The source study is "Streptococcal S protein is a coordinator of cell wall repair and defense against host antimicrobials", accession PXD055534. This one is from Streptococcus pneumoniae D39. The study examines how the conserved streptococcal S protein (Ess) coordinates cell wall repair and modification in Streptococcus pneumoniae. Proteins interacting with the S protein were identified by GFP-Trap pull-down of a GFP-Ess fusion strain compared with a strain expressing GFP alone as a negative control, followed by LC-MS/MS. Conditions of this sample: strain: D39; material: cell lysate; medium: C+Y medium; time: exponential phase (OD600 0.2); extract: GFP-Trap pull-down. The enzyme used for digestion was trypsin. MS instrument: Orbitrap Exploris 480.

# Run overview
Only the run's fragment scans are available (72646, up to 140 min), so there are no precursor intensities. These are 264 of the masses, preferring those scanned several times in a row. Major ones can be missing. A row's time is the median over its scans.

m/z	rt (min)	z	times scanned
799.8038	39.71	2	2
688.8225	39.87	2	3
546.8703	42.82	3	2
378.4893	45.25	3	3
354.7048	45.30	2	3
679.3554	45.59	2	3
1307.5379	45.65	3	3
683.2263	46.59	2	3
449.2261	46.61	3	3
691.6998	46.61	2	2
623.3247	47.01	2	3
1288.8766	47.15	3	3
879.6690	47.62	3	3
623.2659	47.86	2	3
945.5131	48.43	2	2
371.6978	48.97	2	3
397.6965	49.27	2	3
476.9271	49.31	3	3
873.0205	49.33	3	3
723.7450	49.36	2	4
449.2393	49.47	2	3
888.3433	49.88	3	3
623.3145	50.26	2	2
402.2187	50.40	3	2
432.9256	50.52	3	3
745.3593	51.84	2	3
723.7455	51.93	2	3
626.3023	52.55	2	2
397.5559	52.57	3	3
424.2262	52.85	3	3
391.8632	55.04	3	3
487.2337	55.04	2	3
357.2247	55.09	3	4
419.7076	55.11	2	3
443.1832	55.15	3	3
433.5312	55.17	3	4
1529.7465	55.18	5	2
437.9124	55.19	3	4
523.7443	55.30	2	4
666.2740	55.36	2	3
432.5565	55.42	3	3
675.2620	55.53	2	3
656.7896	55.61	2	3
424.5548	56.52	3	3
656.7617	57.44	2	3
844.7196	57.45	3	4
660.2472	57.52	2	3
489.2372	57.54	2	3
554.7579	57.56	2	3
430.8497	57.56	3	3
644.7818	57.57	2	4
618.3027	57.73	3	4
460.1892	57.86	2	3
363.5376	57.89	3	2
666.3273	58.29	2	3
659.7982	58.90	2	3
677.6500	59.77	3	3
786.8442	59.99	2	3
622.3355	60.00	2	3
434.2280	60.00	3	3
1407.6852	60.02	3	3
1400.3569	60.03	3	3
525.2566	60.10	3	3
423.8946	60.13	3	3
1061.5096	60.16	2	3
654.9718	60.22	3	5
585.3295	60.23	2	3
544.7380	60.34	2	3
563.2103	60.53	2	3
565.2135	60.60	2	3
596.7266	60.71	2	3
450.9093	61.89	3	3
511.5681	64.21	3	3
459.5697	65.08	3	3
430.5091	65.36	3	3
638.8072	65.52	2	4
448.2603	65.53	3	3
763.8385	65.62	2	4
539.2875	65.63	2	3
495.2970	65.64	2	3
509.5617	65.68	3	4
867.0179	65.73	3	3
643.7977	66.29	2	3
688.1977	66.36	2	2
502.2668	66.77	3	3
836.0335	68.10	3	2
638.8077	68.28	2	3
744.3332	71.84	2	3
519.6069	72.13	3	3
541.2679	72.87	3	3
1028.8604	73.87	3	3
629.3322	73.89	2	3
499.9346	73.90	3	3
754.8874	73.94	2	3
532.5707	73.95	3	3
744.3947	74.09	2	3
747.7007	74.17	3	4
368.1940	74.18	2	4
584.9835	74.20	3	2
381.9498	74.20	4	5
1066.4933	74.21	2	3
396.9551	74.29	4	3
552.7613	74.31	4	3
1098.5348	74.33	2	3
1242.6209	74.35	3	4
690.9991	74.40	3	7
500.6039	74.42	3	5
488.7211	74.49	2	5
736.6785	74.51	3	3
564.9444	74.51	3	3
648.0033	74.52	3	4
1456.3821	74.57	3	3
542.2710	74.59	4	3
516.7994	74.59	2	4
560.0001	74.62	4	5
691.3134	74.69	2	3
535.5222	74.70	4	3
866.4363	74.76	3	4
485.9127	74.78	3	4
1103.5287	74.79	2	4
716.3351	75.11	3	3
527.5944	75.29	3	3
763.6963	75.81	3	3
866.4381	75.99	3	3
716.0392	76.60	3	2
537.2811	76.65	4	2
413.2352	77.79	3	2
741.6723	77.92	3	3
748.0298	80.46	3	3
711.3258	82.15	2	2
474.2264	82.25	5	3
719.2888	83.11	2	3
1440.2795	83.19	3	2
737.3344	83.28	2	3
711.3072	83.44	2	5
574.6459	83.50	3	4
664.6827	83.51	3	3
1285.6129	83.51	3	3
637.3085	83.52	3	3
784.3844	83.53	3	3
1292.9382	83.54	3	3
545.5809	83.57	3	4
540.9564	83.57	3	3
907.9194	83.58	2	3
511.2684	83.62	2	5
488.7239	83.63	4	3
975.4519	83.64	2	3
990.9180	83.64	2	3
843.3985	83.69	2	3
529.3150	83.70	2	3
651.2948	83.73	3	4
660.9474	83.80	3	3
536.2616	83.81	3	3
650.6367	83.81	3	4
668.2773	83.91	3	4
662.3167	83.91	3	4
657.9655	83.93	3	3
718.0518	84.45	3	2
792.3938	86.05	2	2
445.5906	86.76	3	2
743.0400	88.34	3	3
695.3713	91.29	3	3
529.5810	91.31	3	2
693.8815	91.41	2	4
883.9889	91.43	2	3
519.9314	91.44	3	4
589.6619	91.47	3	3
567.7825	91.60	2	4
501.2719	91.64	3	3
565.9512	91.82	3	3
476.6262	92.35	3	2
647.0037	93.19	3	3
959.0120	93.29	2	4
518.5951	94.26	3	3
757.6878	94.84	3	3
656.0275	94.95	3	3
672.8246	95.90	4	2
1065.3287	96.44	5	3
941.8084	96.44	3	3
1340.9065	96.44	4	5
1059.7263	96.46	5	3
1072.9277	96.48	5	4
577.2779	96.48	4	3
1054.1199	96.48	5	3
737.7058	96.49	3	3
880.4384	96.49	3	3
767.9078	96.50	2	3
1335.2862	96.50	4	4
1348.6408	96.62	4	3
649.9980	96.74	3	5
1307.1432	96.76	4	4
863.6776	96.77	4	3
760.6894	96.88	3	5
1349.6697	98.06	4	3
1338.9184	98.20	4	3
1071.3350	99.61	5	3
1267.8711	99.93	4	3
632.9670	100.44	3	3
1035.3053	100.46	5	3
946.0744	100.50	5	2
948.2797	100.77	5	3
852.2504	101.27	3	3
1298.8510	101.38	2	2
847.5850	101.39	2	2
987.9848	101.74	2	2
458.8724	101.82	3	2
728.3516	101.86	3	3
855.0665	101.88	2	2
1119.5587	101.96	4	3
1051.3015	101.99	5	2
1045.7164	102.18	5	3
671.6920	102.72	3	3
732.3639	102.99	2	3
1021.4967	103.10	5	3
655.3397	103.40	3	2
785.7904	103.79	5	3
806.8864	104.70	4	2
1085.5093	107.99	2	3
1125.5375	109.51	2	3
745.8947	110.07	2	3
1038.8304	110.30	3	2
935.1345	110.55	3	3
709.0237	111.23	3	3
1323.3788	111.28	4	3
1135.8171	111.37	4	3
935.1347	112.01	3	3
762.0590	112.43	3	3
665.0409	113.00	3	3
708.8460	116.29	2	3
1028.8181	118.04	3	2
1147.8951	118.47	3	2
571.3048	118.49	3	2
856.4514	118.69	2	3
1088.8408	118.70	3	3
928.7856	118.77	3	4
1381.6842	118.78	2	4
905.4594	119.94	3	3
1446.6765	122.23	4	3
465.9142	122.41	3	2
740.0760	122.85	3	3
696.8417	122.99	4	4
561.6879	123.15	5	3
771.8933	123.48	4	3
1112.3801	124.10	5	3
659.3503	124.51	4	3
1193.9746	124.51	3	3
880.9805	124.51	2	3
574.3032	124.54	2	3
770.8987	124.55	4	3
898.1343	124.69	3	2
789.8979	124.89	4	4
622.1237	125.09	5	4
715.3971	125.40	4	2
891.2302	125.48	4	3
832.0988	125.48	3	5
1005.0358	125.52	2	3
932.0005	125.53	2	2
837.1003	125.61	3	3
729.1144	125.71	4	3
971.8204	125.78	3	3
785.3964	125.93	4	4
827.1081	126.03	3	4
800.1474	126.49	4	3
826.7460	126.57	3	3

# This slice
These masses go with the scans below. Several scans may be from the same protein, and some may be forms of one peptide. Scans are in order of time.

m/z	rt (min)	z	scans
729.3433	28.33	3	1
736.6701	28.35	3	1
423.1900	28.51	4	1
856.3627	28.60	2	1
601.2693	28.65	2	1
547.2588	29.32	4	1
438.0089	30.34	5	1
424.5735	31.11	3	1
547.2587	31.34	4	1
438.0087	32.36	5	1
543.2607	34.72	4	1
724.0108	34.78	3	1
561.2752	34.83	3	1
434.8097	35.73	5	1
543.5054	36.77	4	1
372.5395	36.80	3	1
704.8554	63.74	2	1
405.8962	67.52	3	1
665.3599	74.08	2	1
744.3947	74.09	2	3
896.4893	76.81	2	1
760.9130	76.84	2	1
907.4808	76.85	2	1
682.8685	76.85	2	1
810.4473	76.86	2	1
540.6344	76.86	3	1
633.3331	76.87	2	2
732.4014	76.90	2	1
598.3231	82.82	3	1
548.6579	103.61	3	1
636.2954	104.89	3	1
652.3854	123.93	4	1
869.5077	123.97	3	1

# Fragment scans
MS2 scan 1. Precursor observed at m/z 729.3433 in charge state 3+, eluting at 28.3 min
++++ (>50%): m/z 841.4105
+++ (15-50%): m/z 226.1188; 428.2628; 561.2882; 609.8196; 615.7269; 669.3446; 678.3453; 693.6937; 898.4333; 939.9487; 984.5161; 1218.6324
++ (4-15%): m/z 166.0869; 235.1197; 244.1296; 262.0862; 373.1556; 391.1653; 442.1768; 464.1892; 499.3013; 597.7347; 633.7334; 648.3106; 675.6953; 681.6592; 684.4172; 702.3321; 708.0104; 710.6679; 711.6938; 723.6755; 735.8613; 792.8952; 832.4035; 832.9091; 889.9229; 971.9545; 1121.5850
Candidates:
1. GSVM[Oxidation]NPNDHPHGGGEGKAPVGR	99%
Peak labels: 428.2628 = y4, 499.3013 = y5, 684.4172 = y7, 984.5161 = y11, 1121.5850 = y12, 561.2882 = y12(2+), 1218.6324 = y13, 609.8196 = y13(2+), 678.3453 = y14(2+), 735.8613 = y15(2+), 792.8952 = y16(2+), 841.4105 = y17(2+), 898.4333 = y18(2+), 971.9545 = y19(2+), 244.1296 = b3, 391.1653 = b4, 669.3446 = y14-H2O(2+), 832.4035 = y17-H2O(2+), 832.9091 = y17-NH3(2+), 889.9229 = y18-NH3(2+), 939.9487 = y19-CH4SO(2+), 226.1188 = b3-H2O, 373.1556 = b4-H2O, 708.0104 = prec-CH4SO(3+), 723.6755 = prec-NH3(3+), 235.1197 = internal HP, 262.0862 = internal M[Oxidation]N, 464.1892 = internal PNDH

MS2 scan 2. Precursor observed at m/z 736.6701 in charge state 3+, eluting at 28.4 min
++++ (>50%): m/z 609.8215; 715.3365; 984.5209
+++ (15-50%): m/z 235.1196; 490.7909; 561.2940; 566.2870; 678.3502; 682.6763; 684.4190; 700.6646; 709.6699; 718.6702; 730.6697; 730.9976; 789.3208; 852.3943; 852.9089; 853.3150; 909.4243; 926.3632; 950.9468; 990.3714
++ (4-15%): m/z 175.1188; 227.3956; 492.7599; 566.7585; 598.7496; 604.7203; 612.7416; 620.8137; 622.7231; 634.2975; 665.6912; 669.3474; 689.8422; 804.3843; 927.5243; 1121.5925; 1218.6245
Candidates:
1. GSVM[Oxidation]NPNDHPHGGGEGKAPVGR, carrying a sodium ion in place of a proton (+21.982 Da) at an undetermined site	40%
2. something else	60%
Peak labels: 175.1188 = y1, 684.4190 = y7, 984.5209 = y11, 492.7599 = y11(2+), 1121.5925 = y12, 561.2940 = y12(2+), 1218.6245 = y13, 609.8215 = y13(2+), 678.3502 = y14(2+), 852.3943 = y17(2+), 909.4243 = y18(2+), 853.3150 = b8, 990.3714 = b9, 612.7416 = b11(2+), 669.3474 = y14-H2O(2+), 715.3365 = prec-CH4SO(3+), 730.6697 = prec-H2O(3+), 730.9976 = prec-NH3(3+), 235.1196 = internal HP

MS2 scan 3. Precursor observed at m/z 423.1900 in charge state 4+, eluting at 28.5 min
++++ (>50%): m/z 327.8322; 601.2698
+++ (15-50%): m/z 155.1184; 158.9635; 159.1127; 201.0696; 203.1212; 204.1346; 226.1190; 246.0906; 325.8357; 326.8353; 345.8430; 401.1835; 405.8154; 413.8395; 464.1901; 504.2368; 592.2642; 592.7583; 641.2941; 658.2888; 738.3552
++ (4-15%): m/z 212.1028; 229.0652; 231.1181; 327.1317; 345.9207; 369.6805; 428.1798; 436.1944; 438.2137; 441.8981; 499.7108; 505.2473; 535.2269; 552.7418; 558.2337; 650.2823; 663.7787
Candidates:
1. GSVMNPNDHPHGGGEGK	99%
Peak labels: 204.1346 = y2, 504.2368 = y6, 641.2941 = y7, 738.3552 = y8, 369.6805 = y8(2+), 438.2137 = y9(2+), 552.7418 = y11(2+), 601.2698 = y12(2+), 401.1835 = y12(3+), 658.2888 = y13(2+), 592.2642 = y12-H2O(2+), 592.7583 = y12-NH3(2+), 226.1190 = b3-H2O, 327.1317 = internal PND, 464.1901 = internal PNDH, 535.2269 = internal PHGGGE

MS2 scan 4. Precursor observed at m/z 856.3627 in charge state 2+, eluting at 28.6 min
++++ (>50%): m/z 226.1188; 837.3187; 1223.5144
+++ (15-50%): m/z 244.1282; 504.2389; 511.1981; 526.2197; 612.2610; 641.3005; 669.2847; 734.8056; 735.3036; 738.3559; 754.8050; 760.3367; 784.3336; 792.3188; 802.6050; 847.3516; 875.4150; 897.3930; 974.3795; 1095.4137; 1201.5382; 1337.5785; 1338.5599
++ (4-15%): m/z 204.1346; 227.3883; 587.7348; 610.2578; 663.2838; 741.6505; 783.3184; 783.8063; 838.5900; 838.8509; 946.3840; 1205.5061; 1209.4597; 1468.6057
Relative to scan 3, the neutral mass is about 21.98 Da heavier. Recurring here: scan 3's y2, y6, y7 and y8. Moved by the same mass, divided by the ion's charge: that scan's y12(2+) to 612.2610, y13(2+) to 669.2847.
Candidates:
1. GSVMNPNDHPHGGGEGK with a sodium ion in place of a proton (+21.982 Da); the site is not settled	90%
Peak labels: 204.1346 = y2, 504.2389 = y6, 641.3005 = y7, 738.3559 = y8, 875.4150 = y9, 1223.5144 = y12, 612.2610 = y12(2+), 1337.5785 = y13, 669.2847 = y13(2+), 1468.6057 = y14, 734.8056 = y14(2+), 784.3336 = y15(2+), 244.1282 = b3, 837.3187 = b8, 974.3795 = b9, 754.8050 = b15(2+), 783.3184 = b16(2+), 1205.5061 = y12-H2O, 226.1188 = b3-H2O, 946.3840 = a9, 847.3516 = prec-H2O(2+), 735.3036 = y14(2+) isotope

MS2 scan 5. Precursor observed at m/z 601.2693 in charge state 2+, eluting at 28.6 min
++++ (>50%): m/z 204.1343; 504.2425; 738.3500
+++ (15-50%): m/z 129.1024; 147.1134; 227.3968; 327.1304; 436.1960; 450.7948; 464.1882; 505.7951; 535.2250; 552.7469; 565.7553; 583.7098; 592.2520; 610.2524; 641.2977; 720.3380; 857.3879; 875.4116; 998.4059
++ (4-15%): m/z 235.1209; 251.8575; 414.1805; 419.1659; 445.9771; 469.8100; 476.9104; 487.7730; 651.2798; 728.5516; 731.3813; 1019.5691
Against scan 3, the neutral mass is about 488.21 Da lighter. Recurring here: scan 3's y2, y6, y7, y8 and y11(2+).
Candidates:
1. PNDHPHGGGEGK	99%
Peak labels: 147.1134 = y1, 204.1343 = y2, 504.2425 = y6, 641.2977 = y7, 738.3500 = y8, 875.4116 = y9, 552.7469 = y11(2+), 327.1304 = b3, 464.1882 = b4, 998.4059 = b10, 129.1024 = y1-H2O, 720.3380 = y8-H2O, 436.1960 = a4, 235.1209 = internal HP, 535.2250 = internal PHGGGE

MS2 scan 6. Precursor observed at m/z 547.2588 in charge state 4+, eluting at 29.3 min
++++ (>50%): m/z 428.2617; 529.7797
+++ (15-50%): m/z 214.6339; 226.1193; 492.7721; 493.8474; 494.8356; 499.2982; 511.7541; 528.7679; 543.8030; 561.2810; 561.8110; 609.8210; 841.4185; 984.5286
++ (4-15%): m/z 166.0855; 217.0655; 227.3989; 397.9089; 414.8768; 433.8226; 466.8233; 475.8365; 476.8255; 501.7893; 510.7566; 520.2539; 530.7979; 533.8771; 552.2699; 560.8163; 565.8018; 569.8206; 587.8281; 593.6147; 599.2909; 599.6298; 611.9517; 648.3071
Same neutral mass as scan 1, at another charge. Shared peaks include that scan's y4, y5, y11, y13(2+) and y17(2+).
Candidates:
1. GSVM[Oxidation]NPNDHPHGGGEGKAPVGR	90%
Peak labels: 428.2617 = y4, 214.6339 = y4(2+), 499.2982 = y5, 984.5286 = y11, 492.7721 = y11(2+), 609.8210 = y13(2+), 841.4185 = y17(2+), 561.2810 = y17(3+), 599.2909 = y18(3+), 648.3071 = y19(3+), 226.1193 = b3-H2O, 599.6298 = y18(3+) isotope

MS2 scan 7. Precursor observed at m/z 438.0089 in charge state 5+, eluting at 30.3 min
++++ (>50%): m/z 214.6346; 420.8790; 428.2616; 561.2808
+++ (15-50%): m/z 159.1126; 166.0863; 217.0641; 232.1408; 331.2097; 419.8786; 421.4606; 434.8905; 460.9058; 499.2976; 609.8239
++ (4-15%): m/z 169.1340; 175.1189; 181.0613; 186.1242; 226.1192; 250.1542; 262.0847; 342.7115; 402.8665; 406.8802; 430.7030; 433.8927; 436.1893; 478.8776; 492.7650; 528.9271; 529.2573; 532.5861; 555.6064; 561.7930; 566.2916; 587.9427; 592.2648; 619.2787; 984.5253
The same neutral mass as scan 1, in a different charge state, but 2 min later. Recurring here: that scan's y4, y5, y11 and y13(2+).
Candidates:
1. GSVM[Oxidation]NPNDHPHGGGEGKAPVGR	90%
Peak labels: 175.1189 = y1, 232.1408 = y2, 331.2097 = y3, 428.2616 = y4, 214.6346 = y4(2+), 499.2976 = y5, 250.1542 = y5(2+), 342.7115 = y7(2+), 984.5253 = y11, 492.7650 = y11(2+), 609.8239 = y13(2+), 406.8802 = y13(3+), 528.9271 = y16(3+), 561.2808 = y17(3+), 619.2787 = b19(3+), 226.1192 = b3-H2O, 186.1242 = internal GK, 262.0847 = internal M[Oxidation]N, 529.2573 = y16(3+) isotope

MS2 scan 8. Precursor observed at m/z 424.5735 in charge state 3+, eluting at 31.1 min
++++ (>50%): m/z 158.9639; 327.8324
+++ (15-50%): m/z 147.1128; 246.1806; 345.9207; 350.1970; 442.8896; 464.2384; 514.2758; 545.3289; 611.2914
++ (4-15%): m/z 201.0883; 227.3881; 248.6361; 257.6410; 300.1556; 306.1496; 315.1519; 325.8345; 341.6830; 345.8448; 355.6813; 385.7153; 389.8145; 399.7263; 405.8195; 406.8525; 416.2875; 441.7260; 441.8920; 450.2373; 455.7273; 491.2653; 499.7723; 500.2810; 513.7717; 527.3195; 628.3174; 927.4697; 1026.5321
Candidates:
1. RNKDNVEAVVK	99%
Peak labels: 147.1128 = y1, 246.1806 = y2, 416.2875 = y4, 545.3289 = y5, 514.2758 = b4, 257.6410 = b4(2+), 628.3174 = b5, 927.4697 = b8, 464.2384 = b8(2+), 1026.5321 = b9, 513.7717 = b9(2+), 527.3195 = y5-H2O, 248.6361 = b4-H2O(2+), 611.2914 = b5-NH3, 306.1496 = b5-NH3(2+), 355.6813 = b6-NH3(2+), 455.7273 = b8-NH3(2+), 300.1556 = internal VEA

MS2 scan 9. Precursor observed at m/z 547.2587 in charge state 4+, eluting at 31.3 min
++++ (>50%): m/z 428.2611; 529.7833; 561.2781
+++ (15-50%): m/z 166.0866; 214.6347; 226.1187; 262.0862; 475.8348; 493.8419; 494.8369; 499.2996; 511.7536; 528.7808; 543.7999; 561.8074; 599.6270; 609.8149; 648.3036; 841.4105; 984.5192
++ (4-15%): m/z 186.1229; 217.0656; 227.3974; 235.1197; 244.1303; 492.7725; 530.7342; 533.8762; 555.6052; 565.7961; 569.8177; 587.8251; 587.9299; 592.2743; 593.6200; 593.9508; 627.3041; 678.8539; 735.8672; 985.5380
Same precursor as scan 6, but 2 min later. Shared peaks include that scan's y4(2+), y5, y11, y11(2+), y13(2+), y17(2+), y17(3+) and y19(3+).
Candidates:
1. GSVM[Oxidation]NPNDHPHGGGEGKAPVGR	90%
Peak labels: 428.2611 = y4, 214.6347 = y4(2+), 499.2996 = y5, 984.5192 = y11, 492.7725 = y11(2+), 609.8149 = y13(2+), 735.8672 = y15(2+), 841.4105 = y17(2+), 561.2781 = y17(3+), 648.3036 = y19(3+), 244.1303 = b3, 226.1187 = b3-H2O, 186.1229 = internal GK, 235.1197 = internal HP, 262.0862 = internal M[Oxidation]N

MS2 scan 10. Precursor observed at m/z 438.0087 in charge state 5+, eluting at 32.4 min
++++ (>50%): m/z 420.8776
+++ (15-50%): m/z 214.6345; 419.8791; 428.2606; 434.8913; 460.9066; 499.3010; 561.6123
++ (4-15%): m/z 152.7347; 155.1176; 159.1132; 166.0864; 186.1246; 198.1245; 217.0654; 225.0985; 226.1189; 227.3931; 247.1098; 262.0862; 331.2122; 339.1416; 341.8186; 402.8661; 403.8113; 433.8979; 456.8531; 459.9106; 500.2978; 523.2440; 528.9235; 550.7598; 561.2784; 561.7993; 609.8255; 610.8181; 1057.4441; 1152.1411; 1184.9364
The same neutral mass as scan 1, at another charge, but 4 min later. Recurring here: that scan's y4, y5 and y13(2+).
Candidates:
1. GSVM[Oxidation]NPNDHPHGGGEGKAPVGR	90%
Peak labels: 331.2122 = y3, 428.2606 = y4, 214.6345 = y4(2+), 499.3010 = y5, 609.8255 = y13(2+), 528.9235 = y16(3+), 561.2784 = y17(3+), 226.1189 = b3-H2O, 561.6123 = y17(3+) isotope

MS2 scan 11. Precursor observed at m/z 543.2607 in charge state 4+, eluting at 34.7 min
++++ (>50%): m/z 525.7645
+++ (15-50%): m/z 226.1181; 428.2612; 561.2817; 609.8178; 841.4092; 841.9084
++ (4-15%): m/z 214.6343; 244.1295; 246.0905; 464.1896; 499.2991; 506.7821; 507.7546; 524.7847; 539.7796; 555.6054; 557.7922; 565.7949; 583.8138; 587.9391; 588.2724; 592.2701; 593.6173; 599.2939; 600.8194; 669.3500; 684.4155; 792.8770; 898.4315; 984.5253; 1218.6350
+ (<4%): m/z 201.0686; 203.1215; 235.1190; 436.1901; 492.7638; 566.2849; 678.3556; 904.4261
Relative to scan 9, the neutral mass is about 15.99 Da lighter. Recurring here: that scan's y4, y4(2+), y5, y11, y11(2+), y13(2+), y17(2+) and y17(3+).
Candidates:
1. GSVMNPNDHPHGGGEGKAPVGR	90%
Peak labels: 428.2612 = y4, 214.6343 = y4(2+), 499.2991 = y5, 684.4155 = y7, 984.5253 = y11, 492.7638 = y11(2+), 1218.6350 = y13, 609.8178 = y13(2+), 678.3556 = y14(2+), 792.8770 = y16(2+), 841.4092 = y17(2+), 561.2817 = y17(3+), 898.4315 = y18(2+), 599.2939 = y18(3+), 244.1295 = b3, 600.8194 = y13-H2O(2+), 669.3500 = y14-H2O(2+), 226.1181 = b3-H2O, 235.1190 = internal HP, 246.0905 = internal MN, 464.1896 = internal PNDH, 841.9084 = y17(2+) isotope

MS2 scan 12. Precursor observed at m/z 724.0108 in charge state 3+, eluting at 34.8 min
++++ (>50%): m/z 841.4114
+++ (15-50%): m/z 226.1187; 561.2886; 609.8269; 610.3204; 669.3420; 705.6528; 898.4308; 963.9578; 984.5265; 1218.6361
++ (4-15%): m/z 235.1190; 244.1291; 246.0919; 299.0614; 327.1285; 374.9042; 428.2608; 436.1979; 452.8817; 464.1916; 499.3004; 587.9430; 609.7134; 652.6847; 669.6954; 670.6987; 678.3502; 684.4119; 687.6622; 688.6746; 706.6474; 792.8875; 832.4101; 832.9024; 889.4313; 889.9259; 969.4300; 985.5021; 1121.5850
The same neutral mass as scan 11, at another charge and at about the same time. Recurring here: that scan's y7, y11, y13, y13(2+), y14(2+), y16(2+), y17(2+) and y18(2+).
Candidates:
1. GSVMNPNDHPHGGGEGKAPVGR	99%
Peak labels: 428.2608 = y4, 499.3004 = y5, 684.4119 = y7, 984.5265 = y11, 1121.5850 = y12, 561.2886 = y12(2+), 1218.6361 = y13, 609.8269 = y13(2+), 678.3502 = y14(2+), 792.8875 = y16(2+), 841.4114 = y17(2+), 898.4308 = y18(2+), 963.9578 = y19(2+), 244.1291 = b3, 669.3420 = y14-H2O(2+), 832.4101 = y17-H2O(2+), 832.9024 = y17-NH3(2+), 889.4313 = y18-H2O(2+), 889.9259 = y18-NH3(2+), 226.1187 = b3-H2O, 235.1190 = internal HP, 246.0919 = internal MN, 327.1285 = internal PND, 464.1916 = internal PNDH

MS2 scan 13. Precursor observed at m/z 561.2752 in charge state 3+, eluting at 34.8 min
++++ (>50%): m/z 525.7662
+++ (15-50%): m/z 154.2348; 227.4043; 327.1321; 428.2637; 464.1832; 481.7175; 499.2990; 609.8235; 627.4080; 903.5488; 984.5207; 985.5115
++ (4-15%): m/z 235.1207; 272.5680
Compared with scan 5, the neutral mass is about 480.28 Da heavier. The peaks in common include that scan's b3 and b4. Moved by the same mass: that scan's y6 to 984.5207 (y11 here).
Candidates:
1. PNDHPHGGGEGKAPVGR	90%
Peak labels: 428.2637 = y4, 499.2990 = y5, 984.5207 = y11, 609.8235 = y13(2+), 327.1321 = b3, 464.1832 = b4, 235.1207 = internal HP

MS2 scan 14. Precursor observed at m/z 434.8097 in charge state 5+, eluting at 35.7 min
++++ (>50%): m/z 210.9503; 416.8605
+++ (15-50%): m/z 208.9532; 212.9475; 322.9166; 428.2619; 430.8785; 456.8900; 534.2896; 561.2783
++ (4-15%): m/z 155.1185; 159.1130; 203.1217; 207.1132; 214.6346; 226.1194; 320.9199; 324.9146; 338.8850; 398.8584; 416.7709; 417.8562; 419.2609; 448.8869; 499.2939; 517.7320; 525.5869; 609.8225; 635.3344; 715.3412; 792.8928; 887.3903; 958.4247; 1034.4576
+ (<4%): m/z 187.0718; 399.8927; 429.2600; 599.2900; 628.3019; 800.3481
The same neutral mass as scan 12, in a different charge state. Shared peaks include scan 12's y4, y5, y13(2+) and y16(2+).
Candidates:
1. GSVMNPNDHPHGGGEGKAPVGR	90%
Peak labels: 428.2619 = y4, 214.6346 = y4(2+), 499.2939 = y5, 609.8225 = y13(2+), 792.8928 = y16(2+), 561.2783 = y17(3+), 599.2900 = y18(3+), 226.1194 = b3-H2O

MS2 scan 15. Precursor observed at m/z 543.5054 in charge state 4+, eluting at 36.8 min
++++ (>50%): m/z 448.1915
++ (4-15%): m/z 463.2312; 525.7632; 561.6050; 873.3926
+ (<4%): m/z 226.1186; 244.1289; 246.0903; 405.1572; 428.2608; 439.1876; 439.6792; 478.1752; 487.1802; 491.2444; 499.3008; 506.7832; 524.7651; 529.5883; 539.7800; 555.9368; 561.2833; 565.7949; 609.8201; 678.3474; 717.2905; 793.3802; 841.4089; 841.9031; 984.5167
Against scan 11, this peptide measures about 0.98 Da heavier. The peaks in common include scan 11's b3, y4, y5, y11, y13(2+) and y14(2+). Shifted by that mass, divided by the ion's charge: scan 11's y16(2+) to 793.3802, y17(2+) to 841.9031, y17(3+) to 561.6050.
Candidates:
1. GSVMNPN[Deamidated]DHPHGGGEGKAPVGR	75%
2. GSVMN[Deamidated]PNDHPHGGGEGKAPVGR	10%
3. something else	15%
Peak labels for the leading candidate: 428.2608 = y4, 499.3008 = y5, 984.5167 = y11, 609.8201 = y13(2+), 678.3474 = y14(2+), 793.3802 = y16(2+), 841.9031 = y17(2+), 561.6050 = y17(3+), 244.1289 = b3, 226.1186 = b3-H2O

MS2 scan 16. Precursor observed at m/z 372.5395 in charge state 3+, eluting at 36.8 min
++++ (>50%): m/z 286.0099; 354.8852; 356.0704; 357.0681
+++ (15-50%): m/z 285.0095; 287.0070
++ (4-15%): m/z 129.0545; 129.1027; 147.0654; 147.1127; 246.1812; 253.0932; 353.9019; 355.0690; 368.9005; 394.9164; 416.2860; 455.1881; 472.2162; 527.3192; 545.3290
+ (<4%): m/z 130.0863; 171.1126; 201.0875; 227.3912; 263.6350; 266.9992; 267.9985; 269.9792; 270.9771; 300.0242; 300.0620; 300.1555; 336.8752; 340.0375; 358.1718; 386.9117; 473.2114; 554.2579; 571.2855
Against scan 8, this peptide measures about 156.10 Da lighter. Recurring here: that scan's y1, y2, y4 and y5. Shifted by that mass: scan 8's b4 to 358.1718 (b3 here), b5 to 472.2162 (b4 here).
Candidates:
1. NKDNVEAVVK	90%
Peak labels: 147.1127 = y1, 246.1812 = y2, 416.2860 = y4, 545.3290 = y5, 358.1718 = b3, 472.2162 = b4, 571.2855 = b5, 129.1027 = y1-H2O, 130.0863 = y1-NH3, 527.3192 = y5-H2O, 455.1881 = b4-NH3, 554.2579 = b5-NH3

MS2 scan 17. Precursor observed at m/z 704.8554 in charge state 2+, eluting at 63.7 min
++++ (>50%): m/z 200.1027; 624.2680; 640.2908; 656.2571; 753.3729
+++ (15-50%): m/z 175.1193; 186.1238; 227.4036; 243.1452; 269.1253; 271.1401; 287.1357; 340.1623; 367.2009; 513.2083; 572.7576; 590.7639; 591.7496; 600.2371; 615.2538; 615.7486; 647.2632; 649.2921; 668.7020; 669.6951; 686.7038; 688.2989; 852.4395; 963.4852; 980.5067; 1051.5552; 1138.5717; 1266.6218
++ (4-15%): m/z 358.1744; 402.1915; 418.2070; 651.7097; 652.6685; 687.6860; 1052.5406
Candidates:
1. AAGASAQVLGSEGKY	99%
Peak labels: 367.2009 = y3, 640.2908 = y6, 753.3729 = y7, 852.4395 = y8, 980.5067 = y9, 1051.5552 = y10, 1138.5717 = y11, 1266.6218 = y13, 200.1027 = b3, 271.1401 = b4, 358.1744 = b5, 418.2070 = y8-NH3(2+), 963.4852 = y9-NH3, 340.1623 = b5-H2O, 243.1452 = a4, 186.1238 = internal GK, 269.1253 = internal SAQ-H2O, 287.1357 = internal SAQ

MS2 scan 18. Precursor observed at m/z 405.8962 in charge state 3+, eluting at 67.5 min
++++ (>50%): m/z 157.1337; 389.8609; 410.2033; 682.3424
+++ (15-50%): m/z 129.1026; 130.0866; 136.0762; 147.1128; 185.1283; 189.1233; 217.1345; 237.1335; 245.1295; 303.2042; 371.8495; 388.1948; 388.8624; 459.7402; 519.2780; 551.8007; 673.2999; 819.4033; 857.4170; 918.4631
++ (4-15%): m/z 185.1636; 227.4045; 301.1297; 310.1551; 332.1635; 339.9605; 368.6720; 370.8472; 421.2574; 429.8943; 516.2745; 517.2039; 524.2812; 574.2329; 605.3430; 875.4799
Candidates:
1. IALVHYTDGVK	99%
Peak labels: 147.1128 = y1, 303.2042 = y3, 519.2780 = y5, 682.3424 = y6, 819.4033 = y7, 410.2033 = y7(2+), 918.4631 = y8, 459.7402 = y8(2+), 516.2745 = y9(2+), 551.8007 = y10(2+), 185.1283 = b2, 129.1026 = y1-H2O, 130.0866 = y1-NH3, 157.1337 = a2, 237.1335 = internal VH, 301.1297 = internal HY, 421.2574 = internal ALVH, 517.2039 = internal HYTD, 136.0762 = imm. Y

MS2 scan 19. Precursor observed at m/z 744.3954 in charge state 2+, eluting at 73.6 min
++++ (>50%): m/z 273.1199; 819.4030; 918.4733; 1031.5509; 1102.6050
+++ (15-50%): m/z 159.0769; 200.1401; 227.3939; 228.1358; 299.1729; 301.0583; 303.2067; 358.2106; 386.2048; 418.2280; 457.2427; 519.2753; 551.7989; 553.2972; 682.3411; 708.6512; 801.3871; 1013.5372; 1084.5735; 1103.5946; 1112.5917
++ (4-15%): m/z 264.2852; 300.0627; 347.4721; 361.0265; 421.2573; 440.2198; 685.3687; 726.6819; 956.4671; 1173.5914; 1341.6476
Relative to scan 18, the neutral mass is about 272.11 Da heavier. Shared peaks include that scan's y3, y5, y6, y7, y8 and y10(2+). Moved by the same mass: scan 18's b2 to 457.2427 (b5 here).
Candidates:
1. SANIALVHYTDGVK	99%
Peak labels: 303.2067 = y3, 418.2280 = y4, 519.2753 = y5, 682.3411 = y6, 819.4030 = y7, 918.4733 = y8, 1031.5509 = y9, 1102.6050 = y10, 551.7989 = y10(2+), 159.0769 = b2, 273.1199 = b3, 386.2048 = b4, 457.2427 = b5, 801.3871 = y7-H2O, 1013.5372 = y9-H2O, 1084.5735 = y10-H2O, 440.2198 = b5-NH3, 553.2972 = b6-NH3, 358.2106 = a4, 200.1401 = internal NI-CO, 228.1358 = internal NI, 299.1729 = internal ANI, 421.2573 = internal ALVH

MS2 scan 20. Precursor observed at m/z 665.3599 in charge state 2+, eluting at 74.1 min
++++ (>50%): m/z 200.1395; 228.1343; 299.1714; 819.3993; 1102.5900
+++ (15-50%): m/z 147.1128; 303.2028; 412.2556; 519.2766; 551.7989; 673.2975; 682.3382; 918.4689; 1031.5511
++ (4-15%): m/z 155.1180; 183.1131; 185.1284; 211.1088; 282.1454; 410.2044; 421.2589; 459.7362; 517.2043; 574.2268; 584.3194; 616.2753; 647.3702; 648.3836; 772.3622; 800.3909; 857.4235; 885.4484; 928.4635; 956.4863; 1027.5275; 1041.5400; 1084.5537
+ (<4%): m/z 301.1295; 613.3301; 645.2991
Against scan 18, this peptide measures about 114.04 Da heavier. Recurring here: scan 18's y3, y5, y6, y7, y7(2+), y8, y8(2+) and y10(2+). Moved by the same mass: that scan's b2 to 299.1714 (b3 here).
Candidates:
1. NIALVHYTDGVK	99%
Peak labels: 147.1128 = y1, 303.2028 = y3, 519.2766 = y5, 682.3382 = y6, 819.3993 = y7, 410.2044 = y7(2+), 918.4689 = y8, 459.7362 = y8(2+), 1031.5511 = y9, 1102.5900 = y10, 551.7989 = y10(2+), 228.1343 = b2, 299.1714 = b3, 412.2556 = b4, 648.3836 = b6, 1027.5275 = b9, 211.1088 = b2-NH3, 282.1454 = b3-NH3, 200.1395 = a2, 185.1284 = internal IA, 301.1295 = internal HY, 421.2589 = internal ALVH, 517.2043 = internal HYTD

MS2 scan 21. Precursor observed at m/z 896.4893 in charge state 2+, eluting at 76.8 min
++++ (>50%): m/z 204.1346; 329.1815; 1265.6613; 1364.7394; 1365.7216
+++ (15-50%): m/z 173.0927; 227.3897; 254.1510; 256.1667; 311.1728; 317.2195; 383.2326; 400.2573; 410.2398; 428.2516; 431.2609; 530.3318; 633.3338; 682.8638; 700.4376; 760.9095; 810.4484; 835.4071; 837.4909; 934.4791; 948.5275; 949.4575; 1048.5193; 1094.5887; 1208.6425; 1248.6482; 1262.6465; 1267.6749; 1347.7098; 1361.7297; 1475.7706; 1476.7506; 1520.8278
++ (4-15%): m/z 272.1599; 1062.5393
Candidates:
1. ATVGVVGNEQHGLVNLGK	99%
Peak labels: 204.1346 = y2, 317.2195 = y3, 431.2609 = y4, 530.3318 = y5, 700.4376 = y7, 837.4909 = y8, 1094.5887 = y10, 1208.6425 = y11, 1265.6613 = y12, 633.3338 = y12(2+), 1364.7394 = y13, 682.8638 = y13(2+), 1520.8278 = y15, 760.9095 = y15(2+), 810.4484 = y16(2+), 173.0927 = b2, 272.1599 = b3, 329.1815 = b4, 428.2516 = b5, 1262.6465 = b13, 1361.7297 = b14, 1475.7706 = b15, 948.5275 = y9-NH3, 1248.6482 = y12-NH3, 1347.7098 = y13-NH3, 254.1510 = b3-H2O, 311.1728 = b4-H2O, 410.2398 = b5-H2O, 400.2573 = a5, 256.1667 = internal VGV

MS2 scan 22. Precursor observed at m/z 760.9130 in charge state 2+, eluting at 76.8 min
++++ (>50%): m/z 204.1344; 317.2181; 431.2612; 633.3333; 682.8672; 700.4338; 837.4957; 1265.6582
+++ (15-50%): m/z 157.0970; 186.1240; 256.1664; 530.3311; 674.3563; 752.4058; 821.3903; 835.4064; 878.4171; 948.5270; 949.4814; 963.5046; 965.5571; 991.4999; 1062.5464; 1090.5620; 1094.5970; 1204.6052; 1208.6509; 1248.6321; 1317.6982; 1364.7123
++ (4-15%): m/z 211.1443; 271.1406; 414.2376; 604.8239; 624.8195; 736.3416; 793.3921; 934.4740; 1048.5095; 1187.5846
Against scan 21, the neutral mass is about 271.15 Da lighter. The peaks in common include scan 21's y5, y7, y8, y10, y11, y12, y12(2+) and y13(2+). Shifted by that mass: that scan's b5 to 157.0970 (b2 here), b13 to 991.4999 (b10 here), b14 to 1090.5620 (b11 here), b15 to 1204.6052 (b12 here).
Candidates:
1. GVVGNEQHGLVNLGK	99%
Peak labels: 204.1344 = y2, 317.2181 = y3, 431.2612 = y4, 530.3311 = y5, 700.4338 = y7, 837.4957 = y8, 965.5571 = y9, 1094.5970 = y10, 1208.6509 = y11, 604.8239 = y11(2+), 1265.6582 = y12, 633.3333 = y12(2+), 682.8672 = y13(2+), 157.0970 = b2, 256.1664 = b3, 821.3903 = b8, 878.4171 = b9, 991.4999 = b10, 1090.5620 = b11, 1204.6052 = b12, 1317.6982 = b13, 186.1240 = y2-H2O, 414.2376 = y4-NH3, 948.5270 = y9-NH3, 1248.6321 = y12-NH3, 624.8195 = y12-NH3(2+), 674.3563 = y13-NH3(2+), 1187.5846 = b12-NH3, 793.3921 = a8, 963.5046 = a10, 752.4058 = prec-NH3(2+), 271.1406 = internal VGN

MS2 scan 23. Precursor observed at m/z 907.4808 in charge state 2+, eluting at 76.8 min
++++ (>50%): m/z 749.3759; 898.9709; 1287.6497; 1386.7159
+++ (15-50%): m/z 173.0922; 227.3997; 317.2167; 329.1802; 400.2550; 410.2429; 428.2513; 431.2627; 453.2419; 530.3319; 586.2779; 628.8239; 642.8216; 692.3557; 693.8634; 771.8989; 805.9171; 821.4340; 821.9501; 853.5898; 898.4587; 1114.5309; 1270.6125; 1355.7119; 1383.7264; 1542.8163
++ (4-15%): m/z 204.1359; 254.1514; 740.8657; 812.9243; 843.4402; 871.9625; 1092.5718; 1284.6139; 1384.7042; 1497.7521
Against scan 21, this peptide measures about 21.98 Da heavier. Shared peaks include that scan's b2, b4, b5, y2, y3, y4 and y5. Moved by the same mass: scan 21's b13 to 1284.6139, b14 to 1383.7264, b15 to 1497.7521, y12 to 1287.6497, y13 to 1386.7159.
Candidates:
1. ATVGVVGNEQHGLVNLGK and a sodium ion in place of a proton (+21.982 Da), position not fixed by the fragments	90%
Peak labels: 204.1359 = y2, 317.2167 = y3, 431.2627 = y4, 530.3319 = y5, 1287.6497 = y12, 1386.7159 = y13, 693.8634 = y13(2+), 1542.8163 = y15, 771.8989 = y15(2+), 821.4340 = y16(2+), 871.9625 = y17(2+), 173.0922 = b2, 329.1802 = b4, 428.2513 = b5, 1114.5309 = b11, 586.2779 = b12(2+), 1284.6139 = b13, 642.8216 = b13(2+), 1383.7264 = b14, 692.3557 = b14(2+), 1497.7521 = b15, 749.3759 = b15(2+), 805.9171 = b16(2+), 1270.6125 = y12-NH3, 812.9243 = y16-NH3(2+), 254.1514 = b3-H2O, 410.2429 = b5-H2O, 740.8657 = b15-NH3(2+), 400.2550 = a5, 1355.7119 = a14, 898.9709 = prec-NH3(2+)

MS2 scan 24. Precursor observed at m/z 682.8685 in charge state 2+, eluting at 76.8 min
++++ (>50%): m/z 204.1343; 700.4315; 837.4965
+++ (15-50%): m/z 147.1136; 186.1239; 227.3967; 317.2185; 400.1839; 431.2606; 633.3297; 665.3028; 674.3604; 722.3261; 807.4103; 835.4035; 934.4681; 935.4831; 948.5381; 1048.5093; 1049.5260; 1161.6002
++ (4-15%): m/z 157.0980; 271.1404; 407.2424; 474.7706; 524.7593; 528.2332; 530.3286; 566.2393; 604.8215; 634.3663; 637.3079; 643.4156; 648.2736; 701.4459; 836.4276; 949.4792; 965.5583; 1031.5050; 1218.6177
Against scan 22, this peptide measures about 156.09 Da lighter. Shared peaks include scan 22's y3, y4, y5, y7, y8, y9, y11(2+) and y12(2+). Shifted by that mass: scan 22's b8 to 665.3028 (b6 here), b9 to 722.3261 (b7 here), b10 to 835.4035 (b8 here), b11 to 934.4681 (b9 here), b12 to 1048.5093 (b10 here).
Candidates:
1. VGNEQHGLVNLGK	99%
Peak labels: 147.1136 = y1, 204.1343 = y2, 317.2185 = y3, 431.2606 = y4, 530.3286 = y5, 643.4156 = y6, 700.4315 = y7, 837.4965 = y8, 965.5583 = y9, 604.8215 = y11(2+), 633.3297 = y12(2+), 157.0980 = b2, 271.1404 = b3, 400.1839 = b4, 528.2332 = b5, 665.3028 = b6, 722.3261 = b7, 835.4035 = b8, 934.4681 = b9, 1048.5093 = b10, 524.7593 = b10(2+), 1161.6002 = b11, 1218.6177 = b12, 186.1239 = y2-H2O, 948.5381 = y9-NH3, 474.7706 = y9-NH3(2+), 648.2736 = b6-NH3, 1031.5050 = b10-NH3, 637.3079 = a6, 807.4103 = a8, 674.3604 = prec-NH3(2+), 407.2424 = internal HGLV

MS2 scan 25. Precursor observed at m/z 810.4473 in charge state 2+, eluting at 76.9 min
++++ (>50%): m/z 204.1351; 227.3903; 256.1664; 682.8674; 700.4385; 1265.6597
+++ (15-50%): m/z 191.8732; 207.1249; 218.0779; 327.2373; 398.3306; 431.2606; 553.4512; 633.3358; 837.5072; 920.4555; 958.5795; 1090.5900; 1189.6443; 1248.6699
Relative to scan 22, this peptide measures about 99.07 Da heavier. Recurring here: scan 22's y2, y4, y7, y8, y12, y12(2+) and y13(2+). Shifted by that mass: scan 22's b2 to 256.1664 (b3 here), b8 to 920.4555 (b9 here), b11 to 1189.6443 (b12 here).
Candidates:
1. VGVVGNEQHGLVNLGK	90%
Peak labels: 204.1351 = y2, 431.2606 = y4, 700.4385 = y7, 837.5072 = y8, 1265.6597 = y12, 633.3358 = y12(2+), 682.8674 = y13(2+), 256.1664 = b3, 920.4555 = b9, 1189.6443 = b12

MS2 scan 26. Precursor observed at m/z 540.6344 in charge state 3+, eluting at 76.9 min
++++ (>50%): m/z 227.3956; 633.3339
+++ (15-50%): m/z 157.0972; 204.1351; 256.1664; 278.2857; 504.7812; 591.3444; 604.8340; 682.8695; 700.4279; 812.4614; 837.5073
The same neutral mass as scan 25, in a different charge state and at about the same time. Shared peaks include that scan's b3, y2, y7, y8, y12(2+) and y13(2+).
Candidates:
1. VGVVGNEQHGLVNLGK	90%
Peak labels: 204.1351 = y2, 700.4279 = y7, 837.5073 = y8, 604.8340 = y11(2+), 633.3339 = y12(2+), 682.8695 = y13(2+), 157.0972 = b2, 256.1664 = b3

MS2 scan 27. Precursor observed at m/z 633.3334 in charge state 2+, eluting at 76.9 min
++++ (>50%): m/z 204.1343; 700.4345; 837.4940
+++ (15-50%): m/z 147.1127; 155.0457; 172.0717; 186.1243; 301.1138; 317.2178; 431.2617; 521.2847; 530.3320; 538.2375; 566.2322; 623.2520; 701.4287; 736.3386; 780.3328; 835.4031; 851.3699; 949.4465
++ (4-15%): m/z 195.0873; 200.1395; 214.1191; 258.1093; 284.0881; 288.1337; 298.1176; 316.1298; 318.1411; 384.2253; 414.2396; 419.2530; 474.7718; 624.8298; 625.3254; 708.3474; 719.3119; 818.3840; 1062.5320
Against scan 24, this peptide measures about 99.07 Da lighter. Recurring here: scan 24's y1, y2, y3, y4, y5, y7 and y8. Moved by the same mass: that scan's b3 to 172.0717 (b2 here), b4 to 301.1138 (b3 here), b6 to 566.2322 (b5 here), b7 to 623.2520 (b6 here), b8 to 736.3386 (b7 here).
Candidates:
1. GNEQHGLVNLGK	99%
Peak labels: 147.1127 = y1, 204.1343 = y2, 317.2178 = y3, 431.2617 = y4, 530.3320 = y5, 700.4345 = y7, 837.4940 = y8, 419.2530 = y8(2+), 172.0717 = b2, 301.1138 = b3, 566.2322 = b5, 623.2520 = b6, 736.3386 = b7, 835.4031 = b8, 949.4465 = b9, 1062.5320 = b10, 186.1243 = y2-H2O, 474.7718 = y9-NH3(2+), 155.0457 = b2-NH3, 284.0881 = b3-NH3, 719.3119 = b7-NH3, 818.3840 = b8-NH3, 538.2375 = a5, 195.0873 = internal HG, 214.1191 = internal VN, 258.1093 = internal EQ, 384.2253 = internal GLVN

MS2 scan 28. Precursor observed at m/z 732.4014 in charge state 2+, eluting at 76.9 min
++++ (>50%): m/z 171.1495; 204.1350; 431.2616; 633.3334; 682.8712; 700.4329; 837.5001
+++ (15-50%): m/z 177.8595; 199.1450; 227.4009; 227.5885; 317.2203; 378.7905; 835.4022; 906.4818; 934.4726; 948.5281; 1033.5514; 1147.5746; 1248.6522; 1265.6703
Relative to scan 22, the neutral mass is about 57.02 Da lighter. Shared peaks include scan 22's y2, y3, y4, y7, y8, y12, y12(2+) and y13(2+). Moved by the same mass: scan 22's b3 to 199.1450 (b2 here), b10 to 934.4726 (b9 here), b11 to 1033.5514 (b10 here), b12 to 1147.5746 (b11 here).
Candidates:
1. VVGNEQHGLVNLGK	99%
Peak labels: 204.1350 = y2, 317.2203 = y3, 431.2616 = y4, 700.4329 = y7, 837.5001 = y8, 1265.6703 = y12, 633.3334 = y12(2+), 682.8712 = y13(2+), 199.1450 = b2, 934.4726 = b9, 1033.5514 = b10, 1147.5746 = b11, 948.5281 = y9-NH3, 1248.6522 = y12-NH3, 171.1495 = a2, 906.4818 = a9

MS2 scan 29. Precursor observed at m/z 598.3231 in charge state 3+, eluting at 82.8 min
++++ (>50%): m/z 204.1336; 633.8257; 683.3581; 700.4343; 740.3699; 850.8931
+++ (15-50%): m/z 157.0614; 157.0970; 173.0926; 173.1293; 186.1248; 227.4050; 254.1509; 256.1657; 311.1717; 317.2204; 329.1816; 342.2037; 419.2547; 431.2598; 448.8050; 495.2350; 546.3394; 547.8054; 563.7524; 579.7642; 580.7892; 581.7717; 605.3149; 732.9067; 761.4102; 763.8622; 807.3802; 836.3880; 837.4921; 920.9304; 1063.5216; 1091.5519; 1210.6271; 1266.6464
Compared with scan 21, the neutral mass is about 0.98 Da heavier. Shared peaks include that scan's b2, b4, y2, y3, y4, y7 and y8. Moved by the same mass, divided by the ion's charge: that scan's y12 to 1266.6464, y12(2+) to 633.8257, y13(2+) to 683.3581, y15(2+) to 761.4102.
Candidates:
1. ATVGVVGN[Deamidated]EQHGLVNLGK	95%
2. ATVGVVGNEQ[Deamidated]HGLVNLGK	5%
Peak labels for the leading candidate: 204.1336 = y2, 317.2204 = y3, 431.2598 = y4, 700.4343 = y7, 837.4921 = y8, 419.2547 = y8(2+), 547.8054 = y10(2+), 605.3149 = y11(2+), 1266.6464 = y12, 633.8257 = y12(2+), 683.3581 = y13(2+), 732.9067 = y14(2+), 761.4102 = y15(2+), 173.0926 = b2, 329.1816 = b4, 186.1248 = y2-H2O, 342.2037 = y7-NH3(2+), 254.1509 = b3-H2O, 311.1717 = b4-H2O, 157.0970 = internal VG, 256.1657 = internal VGV

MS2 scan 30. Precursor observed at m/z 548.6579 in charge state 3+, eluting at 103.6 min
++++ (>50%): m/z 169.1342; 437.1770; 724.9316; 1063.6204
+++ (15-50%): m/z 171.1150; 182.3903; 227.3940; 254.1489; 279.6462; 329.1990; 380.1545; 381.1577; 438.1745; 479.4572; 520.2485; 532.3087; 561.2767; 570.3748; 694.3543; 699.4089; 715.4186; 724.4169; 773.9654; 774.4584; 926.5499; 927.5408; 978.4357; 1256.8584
Candidates:
1. PVGTLIHNIELKPGR	99%
Peak labels: 329.1990 = y3, 570.3748 = y5, 699.4089 = y6, 926.5499 = y8, 1063.6204 = y9, 532.3087 = y9(2+), 724.4169 = y13(2+), 773.9654 = y14(2+), 254.1489 = b3, 715.4186 = y13-H2O(2+), 927.5408 = b9-H2O, 169.1342 = a2

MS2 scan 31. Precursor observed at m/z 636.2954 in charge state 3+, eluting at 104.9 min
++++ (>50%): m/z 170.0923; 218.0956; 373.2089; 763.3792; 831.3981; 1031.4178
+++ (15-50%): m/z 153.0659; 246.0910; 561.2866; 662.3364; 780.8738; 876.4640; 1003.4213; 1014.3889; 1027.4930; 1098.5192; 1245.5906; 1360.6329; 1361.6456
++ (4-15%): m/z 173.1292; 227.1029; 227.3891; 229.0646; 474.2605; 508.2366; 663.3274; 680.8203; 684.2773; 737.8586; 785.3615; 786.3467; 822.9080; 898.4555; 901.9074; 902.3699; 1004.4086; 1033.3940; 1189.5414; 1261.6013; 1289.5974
Candidates:
1. NMTSLDFAEITTSTPEK + a sodium ion in place of a proton (+21.982 Da) (site open)	90%
Peak labels: 373.2089 = y3, 474.2605 = y4, 561.2866 = y5, 662.3364 = y6, 763.3792 = y7, 876.4640 = y8, 1027.4930 = y9, 1098.5192 = y10, 1245.5906 = y11, 1360.6329 = y12, 680.8203 = y12(2+), 780.8738 = y14(2+), 831.3981 = y15(2+), 246.0910 = b2, 1031.4178 = b9, 229.0646 = b2-NH3, 1014.3889 = b9-NH3, 218.0956 = a2, 1003.4213 = a9, 227.1029 = internal PE, 1361.6456 = y12 isotope

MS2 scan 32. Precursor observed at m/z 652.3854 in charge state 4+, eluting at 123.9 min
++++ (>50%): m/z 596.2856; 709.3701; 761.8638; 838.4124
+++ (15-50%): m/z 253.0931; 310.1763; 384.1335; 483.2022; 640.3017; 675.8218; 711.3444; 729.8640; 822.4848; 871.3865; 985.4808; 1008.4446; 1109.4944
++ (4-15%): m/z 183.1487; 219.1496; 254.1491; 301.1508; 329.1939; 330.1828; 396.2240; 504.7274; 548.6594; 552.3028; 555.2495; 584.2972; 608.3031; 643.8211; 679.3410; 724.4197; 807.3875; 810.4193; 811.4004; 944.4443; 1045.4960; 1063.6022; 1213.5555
Relative to scan 30, this peptide measures about 962.56 Da heavier. Shared peaks include scan 30's y3, y9 and y13(2+).
Candidates:
1. VGNALPLANIPVGTLIHNIELKPGR	60%
2. something else	40%
Peak labels: 329.1939 = y3, 1063.6022 = y9, 724.4197 = y13(2+), 822.4848 = y15(2+), 548.6594 = y15(3+)

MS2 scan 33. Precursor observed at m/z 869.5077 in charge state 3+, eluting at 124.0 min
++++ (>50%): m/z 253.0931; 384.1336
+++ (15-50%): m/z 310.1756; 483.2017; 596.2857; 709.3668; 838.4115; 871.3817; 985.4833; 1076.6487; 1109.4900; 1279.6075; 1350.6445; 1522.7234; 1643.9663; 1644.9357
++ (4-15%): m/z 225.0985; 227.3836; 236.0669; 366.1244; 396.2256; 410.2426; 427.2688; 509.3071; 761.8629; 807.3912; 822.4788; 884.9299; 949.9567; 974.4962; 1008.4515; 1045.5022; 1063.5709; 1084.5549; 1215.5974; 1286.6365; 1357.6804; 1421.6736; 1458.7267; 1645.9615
Candidates:
1. VGNALPLANIPVGTLIHNIELKPGR	60%
2. something else	40%
Peak labels: 1643.9663 = y15, 822.4788 = y15(2+), 1076.6487 = y20(2+)
Looks chimeric with: DHMVLLEFVTAAGITHGM[Oxidation]DELYK, charge 3, m/z 869.43; its peaks: 253.0931 = b2, 310.1756 = y2, 384.1336 = b3, 483.2017 = b4, 596.2857 = b5, 709.3668 = b6, 838.4115 = b7, 871.3817 = y7, 985.4833 = b8, 1008.4515 = y8, 1084.5549 = b9, 1109.4900 = y9, 1350.6445 = y12, 1421.6736 = y13, 1522.7234 = y14

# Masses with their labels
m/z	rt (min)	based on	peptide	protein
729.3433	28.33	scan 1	GSVM[Oxidation]NPNDHPHGGGEGKAPVGR	rplB
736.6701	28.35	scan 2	GSVM[Oxidation]NPNDHPHGGGEGKAPVGR plus a sodium ion in place of a proton (+21.982 Da), site not determined (only a guess)	rplB, if the peptide is right
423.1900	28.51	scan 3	GSVMNPNDHPHGGGEGK	rplB
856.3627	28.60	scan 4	GSVMNPNDHPHGGGEGK, carrying a sodium ion in place of a proton (+21.982 Da) at an undetermined site	rplB
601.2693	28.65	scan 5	PNDHPHGGGEGK	rplB
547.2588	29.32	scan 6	GSVM[Oxidation]NPNDHPHGGGEGKAPVGR	rplB
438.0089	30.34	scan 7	GSVM[Oxidation]NPNDHPHGGGEGKAPVGR	rplB
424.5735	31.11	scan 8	RNKDNVEAVVK	rplB
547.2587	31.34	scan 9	GSVM[Oxidation]NPNDHPHGGGEGKAPVGR	rplB
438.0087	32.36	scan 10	GSVM[Oxidation]NPNDHPHGGGEGKAPVGR	rplB
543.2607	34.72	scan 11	GSVMNPNDHPHGGGEGKAPVGR	rplB
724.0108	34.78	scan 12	GSVMNPNDHPHGGGEGKAPVGR	rplB
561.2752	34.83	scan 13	PNDHPHGGGEGKAPVGR	rplB
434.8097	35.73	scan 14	GSVMNPNDHPHGGGEGKAPVGR	rplB
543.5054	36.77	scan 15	GSVMNPN[Deamidated]DHPHGGGEGKAPVGR (site uncertain)	rplB
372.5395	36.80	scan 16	NKDNVEAVVK	rplB
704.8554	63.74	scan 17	AAGASAQVLGSEGKY	rplB
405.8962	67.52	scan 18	IALVHYTDGVK	rplB
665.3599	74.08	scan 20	NIALVHYTDGVK	rplB
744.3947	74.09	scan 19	SANIALVHYTDGVK	rplB
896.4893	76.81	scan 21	ATVGVVGNEQHGLVNLGK	rplB
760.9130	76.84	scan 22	GVVGNEQHGLVNLGK	rplB
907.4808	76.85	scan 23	ATVGVVGNEQHGLVNLGK with a sodium ion in place of a proton (+21.982 Da) (unlocalised)	rplB
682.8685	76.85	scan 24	VGNEQHGLVNLGK	rplB
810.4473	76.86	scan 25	VGVVGNEQHGLVNLGK	rplB
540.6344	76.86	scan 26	VGVVGNEQHGLVNLGK	rplB
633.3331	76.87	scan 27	GNEQHGLVNLGK	rplB
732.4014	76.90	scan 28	VVGNEQHGLVNLGK	rplB
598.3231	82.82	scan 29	ATVGVVGN[Deamidated]EQHGLVNLGK (site uncertain)	rplB
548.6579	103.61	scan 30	PVGTLIHNIELKPGR	rplB
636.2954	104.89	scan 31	NMTSLDFAEITTSTPEK with a sodium ion in place of a proton (+21.982 Da) (unlocalised)	rplB
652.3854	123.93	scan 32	VGNALPLANIPVGTLIHNIELKPGR (uncertain)	rplB, if the peptide is right
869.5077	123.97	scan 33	VGNALPLANIPVGTLIHNIELKPGR (uncertain)	rplB, if the peptide is right

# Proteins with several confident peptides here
- Scans 1, 3, 4, 5, 6, 7, 8, 9, 10, 11, 12, 13, 14, 15, 16, 17, 18, 19, 20, 21, 22, 23, 24, 25, 26, 27, 28, 29, 30 and 31: 18 peptides of Large ribosomal subunit protein uL2 (rplB, Q04MN3). These scans cover residues 15-31, 69-79, 88-101, 136-150, 157-171, 190-207 and 222-243 of its 277 residues. Scans 2, 32 and 33 may belong here too.